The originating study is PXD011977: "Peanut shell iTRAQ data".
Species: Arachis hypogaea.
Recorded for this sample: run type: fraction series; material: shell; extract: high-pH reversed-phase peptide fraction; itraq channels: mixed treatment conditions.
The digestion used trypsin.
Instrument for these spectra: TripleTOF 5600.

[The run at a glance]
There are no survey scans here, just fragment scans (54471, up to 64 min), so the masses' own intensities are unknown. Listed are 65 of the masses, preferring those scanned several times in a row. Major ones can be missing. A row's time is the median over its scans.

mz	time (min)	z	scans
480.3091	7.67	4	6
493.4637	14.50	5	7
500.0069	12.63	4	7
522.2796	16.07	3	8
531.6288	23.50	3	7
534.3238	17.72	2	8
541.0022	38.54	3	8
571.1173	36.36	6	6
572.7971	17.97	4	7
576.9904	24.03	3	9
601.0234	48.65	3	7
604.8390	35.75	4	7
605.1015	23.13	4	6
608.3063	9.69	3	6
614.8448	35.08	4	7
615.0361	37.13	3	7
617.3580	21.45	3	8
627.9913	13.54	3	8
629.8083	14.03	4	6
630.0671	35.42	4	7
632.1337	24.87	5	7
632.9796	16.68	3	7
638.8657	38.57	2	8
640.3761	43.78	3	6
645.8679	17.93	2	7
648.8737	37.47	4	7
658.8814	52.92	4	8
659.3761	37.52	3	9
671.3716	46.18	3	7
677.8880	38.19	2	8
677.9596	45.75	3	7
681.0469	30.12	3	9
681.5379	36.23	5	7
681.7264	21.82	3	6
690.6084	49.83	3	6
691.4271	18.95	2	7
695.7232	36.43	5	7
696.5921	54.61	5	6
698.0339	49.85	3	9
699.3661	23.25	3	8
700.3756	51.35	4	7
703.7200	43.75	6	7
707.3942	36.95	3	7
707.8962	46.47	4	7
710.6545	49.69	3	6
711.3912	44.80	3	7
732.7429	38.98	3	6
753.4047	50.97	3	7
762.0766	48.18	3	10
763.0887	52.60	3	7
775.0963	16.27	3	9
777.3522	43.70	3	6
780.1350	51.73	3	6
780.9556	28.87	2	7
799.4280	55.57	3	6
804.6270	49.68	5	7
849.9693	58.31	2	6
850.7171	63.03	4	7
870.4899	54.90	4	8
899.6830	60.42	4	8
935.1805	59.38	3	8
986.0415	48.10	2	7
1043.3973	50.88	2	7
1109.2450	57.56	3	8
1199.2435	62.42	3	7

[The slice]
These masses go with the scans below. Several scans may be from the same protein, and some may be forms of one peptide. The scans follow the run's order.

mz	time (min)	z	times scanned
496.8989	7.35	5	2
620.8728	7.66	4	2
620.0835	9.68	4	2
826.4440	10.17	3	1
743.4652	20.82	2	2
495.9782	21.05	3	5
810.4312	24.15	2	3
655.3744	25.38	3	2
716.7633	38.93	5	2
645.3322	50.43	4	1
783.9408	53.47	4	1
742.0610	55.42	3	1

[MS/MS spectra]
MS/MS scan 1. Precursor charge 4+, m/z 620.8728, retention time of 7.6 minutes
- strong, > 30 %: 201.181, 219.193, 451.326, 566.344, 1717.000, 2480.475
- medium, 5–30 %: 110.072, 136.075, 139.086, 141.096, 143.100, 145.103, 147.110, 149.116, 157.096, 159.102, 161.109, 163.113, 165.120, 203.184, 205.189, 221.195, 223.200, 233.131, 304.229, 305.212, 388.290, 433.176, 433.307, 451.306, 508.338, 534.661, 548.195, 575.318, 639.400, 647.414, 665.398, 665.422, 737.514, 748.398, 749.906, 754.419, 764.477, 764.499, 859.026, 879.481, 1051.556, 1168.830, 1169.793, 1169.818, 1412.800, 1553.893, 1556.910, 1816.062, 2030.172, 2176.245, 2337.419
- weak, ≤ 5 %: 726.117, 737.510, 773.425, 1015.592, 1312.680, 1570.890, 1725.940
Match: (itraq8)-K(itraq8)K(itraq8)PYGDDVVDK(itraq8)
Confidence in the match: confident
From: Carboxypeptidase (Ahy_B04g070117, A0A444ZEZ9)
Peak annotations:
ion	m/z
p	2480.475
b7	1717.000
y2	566.344
y1	451.326
b1	737.514
tag ion	305.212
b8	1816.062
y3	665.422
b10	2030.172
b2	1169.818
internal PYGDD	548.195
b6 3+	534.661
y1-H2O	433.307
y4	764.477
y3-H2O	647.414
y7	1051.556
Imm-Y	136.075
b10 2+	1015.592
y10-H2O	1725.940

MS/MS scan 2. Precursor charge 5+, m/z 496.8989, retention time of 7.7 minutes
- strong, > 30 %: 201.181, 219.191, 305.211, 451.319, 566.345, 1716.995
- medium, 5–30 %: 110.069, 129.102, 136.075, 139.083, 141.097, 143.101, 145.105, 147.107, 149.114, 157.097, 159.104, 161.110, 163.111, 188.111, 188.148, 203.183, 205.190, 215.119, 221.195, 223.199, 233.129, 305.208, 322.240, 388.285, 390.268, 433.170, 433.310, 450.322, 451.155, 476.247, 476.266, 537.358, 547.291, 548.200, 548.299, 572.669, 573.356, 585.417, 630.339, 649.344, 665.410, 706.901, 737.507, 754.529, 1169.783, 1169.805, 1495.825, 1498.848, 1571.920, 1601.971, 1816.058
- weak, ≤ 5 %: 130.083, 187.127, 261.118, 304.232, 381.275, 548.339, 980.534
Same neutral mass as scan 1, in a different charge state and at about the same time. Recurring here: that scan's b1, b2, b7, b8, y1, y2 and y3.
Match: (itraq8)-K(itraq8)K(itraq8)PYGDDVVDK(itraq8)
Confidence in the match: confident
From: Carboxypeptidase (Ahy_B04g070117, A0A444ZEZ9)
Peak annotations:
ion	m/z
b7	1716.995
y2	566.345
y1	451.319
tag ion	305.211
Imm-Y	136.075
b1	737.507
b2	1169.805
internal PYGDD	548.200
b6	1601.971
y3	665.410
b8	1816.058
b2 2+	585.417
internal PYGD	433.170
y2-H2O	548.339

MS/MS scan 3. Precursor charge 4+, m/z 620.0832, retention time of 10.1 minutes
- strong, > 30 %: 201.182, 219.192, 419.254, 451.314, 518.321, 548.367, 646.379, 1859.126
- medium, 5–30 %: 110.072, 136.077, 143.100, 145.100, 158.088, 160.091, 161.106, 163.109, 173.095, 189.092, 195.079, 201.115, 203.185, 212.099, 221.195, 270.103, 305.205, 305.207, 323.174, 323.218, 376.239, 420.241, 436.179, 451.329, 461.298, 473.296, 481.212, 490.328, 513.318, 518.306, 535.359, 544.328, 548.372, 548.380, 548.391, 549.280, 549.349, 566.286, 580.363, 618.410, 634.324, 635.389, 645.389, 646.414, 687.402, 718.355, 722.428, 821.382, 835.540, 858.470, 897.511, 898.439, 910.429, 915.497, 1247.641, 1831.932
Match: (itraq8)-NVQPN(deam)GPNLSTGAAESSPK(itraq8)
Confidence in the match: probable
From: Uncharacterized protein (Ahy_A04g017391, A0A445DAX8)
Peak annotations:
ion	m/z
b1	419.254
b3	646.379
y1	451.314
b2	518.321
y16	1831.932
y2	548.372
a2	490.328
y4	722.428
b6-NH3	898.439
b5	858.470
b6	915.497

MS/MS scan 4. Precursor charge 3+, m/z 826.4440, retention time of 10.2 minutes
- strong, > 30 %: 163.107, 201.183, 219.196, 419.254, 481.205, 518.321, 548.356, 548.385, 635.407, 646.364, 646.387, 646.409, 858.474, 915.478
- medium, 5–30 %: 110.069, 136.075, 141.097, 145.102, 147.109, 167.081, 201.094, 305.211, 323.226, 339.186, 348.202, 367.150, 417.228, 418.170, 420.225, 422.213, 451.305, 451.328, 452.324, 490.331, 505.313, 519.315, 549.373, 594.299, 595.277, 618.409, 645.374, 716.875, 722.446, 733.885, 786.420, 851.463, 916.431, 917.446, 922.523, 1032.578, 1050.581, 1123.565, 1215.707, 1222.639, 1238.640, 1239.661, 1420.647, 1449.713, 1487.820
Same neutral mass as scan 3, in a different charge state and at about the same time. Recurring here: that scan's b1, b2, b3, b5 and b6.
Match: (itraq8)-NVQPN(deam)GPNLSTGAAESSPK(itraq8)
Confidence in the match: confident
From: Uncharacterized protein (Ahy_A04g017391, A0A445DAX8)
Peak annotations:
ion	m/z
b3	646.387
b2	518.321
b5	858.474
b1	419.254
b6	915.478
internal PN(deam)GPN	481.205
y3	635.407
a2	490.331
y4	722.446
tag ion	305.211
y6	922.523
b9	1239.661
y8	1050.581
b9-NH3	1222.639
y8-H2O	1032.578
y10	1238.640
y5	851.463

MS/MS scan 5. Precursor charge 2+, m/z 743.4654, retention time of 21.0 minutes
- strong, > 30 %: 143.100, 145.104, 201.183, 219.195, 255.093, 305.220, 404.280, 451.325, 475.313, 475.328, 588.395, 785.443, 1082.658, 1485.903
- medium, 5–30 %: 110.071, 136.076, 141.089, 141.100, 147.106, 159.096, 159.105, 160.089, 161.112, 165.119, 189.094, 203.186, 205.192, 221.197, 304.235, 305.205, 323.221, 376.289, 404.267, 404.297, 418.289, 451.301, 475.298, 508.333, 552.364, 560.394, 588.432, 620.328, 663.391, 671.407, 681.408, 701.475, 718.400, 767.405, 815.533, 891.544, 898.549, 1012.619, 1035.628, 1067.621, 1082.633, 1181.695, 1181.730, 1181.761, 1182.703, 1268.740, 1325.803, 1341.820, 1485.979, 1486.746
Match: (itraq8)-VALINYGK(itraq8)
Confidence in the match: confident
From: Putative 60S ribosomal protein (Ahy_B09g097873, A0A444XQ56)
Peak annotations:
ion	m/z
b1	404.280
b2	475.313
y4	785.443
b3	588.395
y7	1082.658
y1	451.325
Imm-Y	136.076
y3	671.407
b4	701.475
y2	508.333
a1	376.289
b7	1035.628
b5	815.533

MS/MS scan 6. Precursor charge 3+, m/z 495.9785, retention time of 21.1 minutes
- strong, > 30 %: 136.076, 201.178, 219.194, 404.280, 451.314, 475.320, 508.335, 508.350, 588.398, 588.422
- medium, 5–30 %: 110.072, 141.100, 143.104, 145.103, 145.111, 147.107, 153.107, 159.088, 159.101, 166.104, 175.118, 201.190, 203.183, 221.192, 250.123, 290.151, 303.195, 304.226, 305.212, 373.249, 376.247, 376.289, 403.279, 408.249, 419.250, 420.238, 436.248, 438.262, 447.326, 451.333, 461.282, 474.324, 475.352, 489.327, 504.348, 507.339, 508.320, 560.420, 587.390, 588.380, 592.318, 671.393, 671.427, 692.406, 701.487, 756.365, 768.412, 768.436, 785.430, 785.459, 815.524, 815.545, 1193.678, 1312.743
The same neutral mass as scan 5, at another charge and at about the same time. Recurring here: that scan's b2, b3, b4, b5, y1, y2, y3 and y4.
Match: (itraq8)-VALINYGK(itraq8)
Confidence in the match: confident
From: Putative 60S ribosomal protein (Ahy_B09g097873, A0A444XQ56)
Peak annotations:
ion	m/z
b2	475.320
b1	404.280
Imm-Y	136.076
y1	451.314
b3	588.398
y2	508.335
tag ion	305.212
b5	815.524
b4	701.487
y3	671.393
y4-NH3	768.412
y4	785.459
a1	376.289
a2	447.326

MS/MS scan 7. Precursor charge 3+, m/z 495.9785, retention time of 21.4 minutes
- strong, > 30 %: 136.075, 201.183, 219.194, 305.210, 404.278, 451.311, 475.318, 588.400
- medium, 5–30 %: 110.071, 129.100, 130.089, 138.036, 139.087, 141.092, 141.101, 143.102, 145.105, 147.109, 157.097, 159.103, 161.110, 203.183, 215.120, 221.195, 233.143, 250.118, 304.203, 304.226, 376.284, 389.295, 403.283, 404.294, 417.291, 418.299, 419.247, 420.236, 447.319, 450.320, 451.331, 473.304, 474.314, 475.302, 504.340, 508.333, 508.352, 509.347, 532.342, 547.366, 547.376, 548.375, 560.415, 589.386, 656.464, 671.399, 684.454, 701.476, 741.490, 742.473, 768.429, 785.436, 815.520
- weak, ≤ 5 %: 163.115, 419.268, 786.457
Same precursor as scan 6 and at about the same time. Shared peaks include scan 6's b1, b2, b3, b4, b5, y1, y2 and y3.
Match: (itraq8)-VALINYGK(itraq8)
Confidence in the match: confident
From: Putative 60S ribosomal protein (Ahy_B09g097873, A0A444XQ56)
Peak annotations:
ion	m/z
b2	475.318
b1	404.278
b3	588.400
y1	451.311
Imm-Y	136.075
tag ion	305.210
y2	508.333
a1	376.284
a3	560.415
b4	701.476
a2	447.319
y3	671.399
y4	785.436
b5	815.520
y4-NH3	768.429

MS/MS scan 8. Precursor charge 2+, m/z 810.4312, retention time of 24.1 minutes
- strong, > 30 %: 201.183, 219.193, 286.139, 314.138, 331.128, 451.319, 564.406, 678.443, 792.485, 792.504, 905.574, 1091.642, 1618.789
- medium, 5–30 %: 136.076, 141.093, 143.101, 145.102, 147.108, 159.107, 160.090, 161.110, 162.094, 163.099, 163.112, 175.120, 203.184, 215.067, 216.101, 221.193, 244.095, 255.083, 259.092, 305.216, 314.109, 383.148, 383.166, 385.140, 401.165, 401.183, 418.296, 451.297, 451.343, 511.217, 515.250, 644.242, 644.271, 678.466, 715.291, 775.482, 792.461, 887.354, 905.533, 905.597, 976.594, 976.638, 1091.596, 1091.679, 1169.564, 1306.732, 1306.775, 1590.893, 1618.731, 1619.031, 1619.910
Match: (ac)-GDVSQDALNNLK(itraq8)
Confidence in the match: confident
From: CRAL-TRIO domain-containing protein (Ahy_B04g069686, A0A444ZDA0)
Peak annotations:
ion	m/z
y1	451.319
b3	314.138
a3	286.139
y3	678.443
y4	792.485
y7	1091.642
internal SQD	331.128
y5	905.574
y2	564.406
b4	401.165
b7	715.291
y6	976.594
b6	644.242
internal SQ	216.101
tag ion	305.216
b2	215.067
y9	1306.732
b11	1169.564
internal QD	244.095
b5-H2O	511.217

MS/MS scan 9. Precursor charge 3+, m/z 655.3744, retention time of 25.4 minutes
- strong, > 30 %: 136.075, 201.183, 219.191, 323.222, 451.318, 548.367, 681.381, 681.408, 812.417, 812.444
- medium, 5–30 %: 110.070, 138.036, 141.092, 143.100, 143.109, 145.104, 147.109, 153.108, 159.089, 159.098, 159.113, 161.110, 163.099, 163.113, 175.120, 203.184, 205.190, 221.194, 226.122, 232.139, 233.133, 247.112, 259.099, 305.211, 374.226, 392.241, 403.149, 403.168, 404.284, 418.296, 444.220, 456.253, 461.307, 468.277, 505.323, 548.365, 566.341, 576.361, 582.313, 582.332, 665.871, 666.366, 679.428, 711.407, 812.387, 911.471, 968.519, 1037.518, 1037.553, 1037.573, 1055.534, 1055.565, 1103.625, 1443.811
Match: (itraq8)-YGGVMVGSVVYPK(itraq8)
Confidence in the match: confident
From: EGF-like calcium-binding domain-containing protein (Ahy_B04g071505, A0A444ZKV4)
Peak annotations:
ion	m/z
y2	548.367
y1	451.318
b4	681.381
b5	812.417
Imm-Y	136.075
b3	582.313
tag ion	305.211
b1	468.277
b8-H2O	1037.553
y11-H2O 2+	711.407
b7	968.519
b8	1055.565

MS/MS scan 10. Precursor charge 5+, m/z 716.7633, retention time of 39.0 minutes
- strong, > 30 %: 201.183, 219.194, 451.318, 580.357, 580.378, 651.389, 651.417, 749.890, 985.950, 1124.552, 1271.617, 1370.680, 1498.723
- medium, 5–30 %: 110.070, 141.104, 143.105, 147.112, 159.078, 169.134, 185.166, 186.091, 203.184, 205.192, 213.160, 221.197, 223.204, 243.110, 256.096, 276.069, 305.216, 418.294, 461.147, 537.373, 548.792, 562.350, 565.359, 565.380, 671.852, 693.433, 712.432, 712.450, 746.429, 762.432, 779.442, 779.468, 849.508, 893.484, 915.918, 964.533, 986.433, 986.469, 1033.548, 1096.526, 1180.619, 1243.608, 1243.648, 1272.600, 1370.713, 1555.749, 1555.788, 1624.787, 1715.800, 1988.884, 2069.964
Match: (itraq8)-LFFHDC(cam)FVQGC(cam)DASVLVASTGANQAEK(itraq8)
Confidence in the match: confident
From: Peroxidase (Ahy_A01g003432, A0A445ETI3)
Peak annotations:
ion	m/z
y1	451.318
b7	1271.617
y2	580.357
b8	1370.680
b6	1124.552
b9	1498.723
y3	651.389
b14-H2O 2+	985.950
b9 2+	749.890
b12 2+	915.918
b2	565.359
b14-NH3 2+	986.433
b1	418.294
internal VL-CO	185.166
b5	964.533
b10	1555.749
b14	1988.884
b15-H2O	2069.964
b3	712.432
internal NQ	243.110
internal QGC(cam)D	461.147
internal VL	213.160
a2	537.373
y2-H2O	562.350
Imm-H	110.070
b11	1715.800
b4	849.508
y5	893.484
y4-NH3	762.432
y4	779.468

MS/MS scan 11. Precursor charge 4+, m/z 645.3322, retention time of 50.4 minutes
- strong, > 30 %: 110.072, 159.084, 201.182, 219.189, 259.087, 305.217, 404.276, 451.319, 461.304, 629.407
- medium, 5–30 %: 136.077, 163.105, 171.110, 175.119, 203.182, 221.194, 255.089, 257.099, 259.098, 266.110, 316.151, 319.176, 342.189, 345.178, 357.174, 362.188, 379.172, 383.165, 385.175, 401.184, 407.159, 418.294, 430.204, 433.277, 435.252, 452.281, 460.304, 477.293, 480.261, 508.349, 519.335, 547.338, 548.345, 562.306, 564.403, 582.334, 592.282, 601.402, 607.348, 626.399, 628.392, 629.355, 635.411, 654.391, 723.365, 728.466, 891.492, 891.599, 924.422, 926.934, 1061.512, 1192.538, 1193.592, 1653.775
Match: (itraq8)-VGPAVPTVDFVMHSDDVFWR
Confidence in the match: possible
From: Peptidase A1 domain-containing protein (Ahy_A06g026541, A0A445CKR0), if the peptide is right
Peak annotations:
ion	m/z
b2	461.304
b1	404.276
Imm-H	110.072
b5	728.466
y7	924.422
y1	175.119
b19-H2O 2+	1193.592
y9	1192.538

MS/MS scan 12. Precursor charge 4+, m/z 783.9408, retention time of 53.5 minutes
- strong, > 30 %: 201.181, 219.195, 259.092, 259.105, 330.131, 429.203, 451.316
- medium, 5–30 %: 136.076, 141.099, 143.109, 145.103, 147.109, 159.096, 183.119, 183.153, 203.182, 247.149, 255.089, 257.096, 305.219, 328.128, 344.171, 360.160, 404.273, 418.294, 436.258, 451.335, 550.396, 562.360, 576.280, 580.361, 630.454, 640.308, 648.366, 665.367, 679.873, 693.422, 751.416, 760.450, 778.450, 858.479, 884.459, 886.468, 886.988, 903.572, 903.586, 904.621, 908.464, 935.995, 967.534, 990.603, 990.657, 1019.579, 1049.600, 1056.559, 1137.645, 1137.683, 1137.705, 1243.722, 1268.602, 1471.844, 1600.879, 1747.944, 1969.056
Match: (itraq8)-VLLYQGQHDIQDGVVQVEAWVK(itraq8)
Confidence in the match: probable
From: Carboxypeptidase (Ahy_B04g070117, A0A444ZEZ9)
Peak annotations:
ion	m/z
y1	451.316
b13 2+	886.468
Imm-Y	136.076
y2	550.396
b8	1243.722
b5-H2O	903.572
b10	1471.844
b1	404.273
b9 2+	679.873
b14 2+	935.995
b3	630.454

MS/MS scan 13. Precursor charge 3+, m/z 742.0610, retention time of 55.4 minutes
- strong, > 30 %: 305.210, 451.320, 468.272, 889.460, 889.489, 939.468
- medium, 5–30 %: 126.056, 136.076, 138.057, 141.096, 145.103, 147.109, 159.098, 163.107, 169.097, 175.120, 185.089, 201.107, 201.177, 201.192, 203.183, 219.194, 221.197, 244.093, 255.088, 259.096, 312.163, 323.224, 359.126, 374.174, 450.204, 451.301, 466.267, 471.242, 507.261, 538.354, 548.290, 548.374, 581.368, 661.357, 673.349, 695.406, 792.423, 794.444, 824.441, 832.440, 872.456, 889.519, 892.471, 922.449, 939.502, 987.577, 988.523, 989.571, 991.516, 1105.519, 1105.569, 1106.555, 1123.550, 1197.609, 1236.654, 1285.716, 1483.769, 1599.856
Match: (itraq8)-YINEDPSIVPMLEMLR
Confidence in the match: confident
From: 5'-nucleotidase domain-containing protein (Ahy_A08g037499, A0A445BQZ1)
Peak annotations:
ion	m/z
y7	889.460
b5	939.468
b1	468.272
Imm-Y	136.076
b8	1236.654
b4	824.441
b3	695.406
y6	792.423
b2	581.368
y1	175.120
y4	548.290
y8	988.523
b5-NH3	922.449
internal MLE	374.174
b7	1123.550
y11	1285.716

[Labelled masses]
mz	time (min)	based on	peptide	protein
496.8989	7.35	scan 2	(itraq8)-K(itraq8)K(itraq8)PYGDDVVDK(itraq8)	Carboxypeptidase (A0A444ZEZ9)
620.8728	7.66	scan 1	(itraq8)-K(itraq8)K(itraq8)PYGDDVVDK(itraq8)	Carboxypeptidase (A0A444ZEZ9)
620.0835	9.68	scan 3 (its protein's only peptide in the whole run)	(itraq8)-NVQPN(deam)GPNLSTGAAESSPK(itraq8)	Uncharacterized protein (A0A445DAX8) (rests on one peptide)
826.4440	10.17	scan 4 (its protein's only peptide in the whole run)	(itraq8)-NVQPN(deam)GPNLSTGAAESSPK(itraq8)	Uncharacterized protein (A0A445DAX8) (rests on one peptide)
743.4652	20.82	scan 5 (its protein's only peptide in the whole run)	(itraq8)-VALINYGK(itraq8)	Putative 60S ribosomal protein (A0A444XQ56) (rests on one peptide)
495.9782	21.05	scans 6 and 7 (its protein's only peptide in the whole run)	(itraq8)-VALINYGK(itraq8)	Putative 60S ribosomal protein (A0A444XQ56) (rests on one peptide)
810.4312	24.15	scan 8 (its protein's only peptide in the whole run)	(ac)-GDVSQDALNNLK(itraq8)	CRAL-TRIO domain-containing protein (A0A444ZDA0) (rests on one peptide)
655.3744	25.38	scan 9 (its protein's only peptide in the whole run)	(itraq8)-YGGVMVGSVVYPK(itraq8)	EGF-like calcium-binding domain-containing protein (A0A444ZKV4) (rests on one peptide)
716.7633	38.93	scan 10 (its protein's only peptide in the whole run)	(itraq8)-LFFHDC(cam)FVQGC(cam)DASVLVASTGANQAEK(itraq8)	Peroxidase (A0A445ETI3) (rests on one peptide)
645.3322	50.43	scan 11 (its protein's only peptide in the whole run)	(itraq8)-VGPAVPTVDFVMHSDDVFWR (uncertain)	Peptidase A1 domain-containing protein (A0A445CKR0), if the peptide is right (rests on one peptide)
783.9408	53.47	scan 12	(itraq8)-VLLYQGQHDIQDGVVQVEAWVK(itraq8)	Carboxypeptidase (A0A444ZEZ9)
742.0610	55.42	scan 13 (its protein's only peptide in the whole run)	(itraq8)-YINEDPSIVPMLEMLR	5'-nucleotidase domain-containing protein (A0A445BQZ1) (rests on one peptide)

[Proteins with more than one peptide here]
- Scans 1, 2 and 12: 2 peptides of Carboxypeptidase (Ahy_B04g070117, A0A444ZEZ9). These scans cover residues 285-295 and 347-368 of its 450 residues.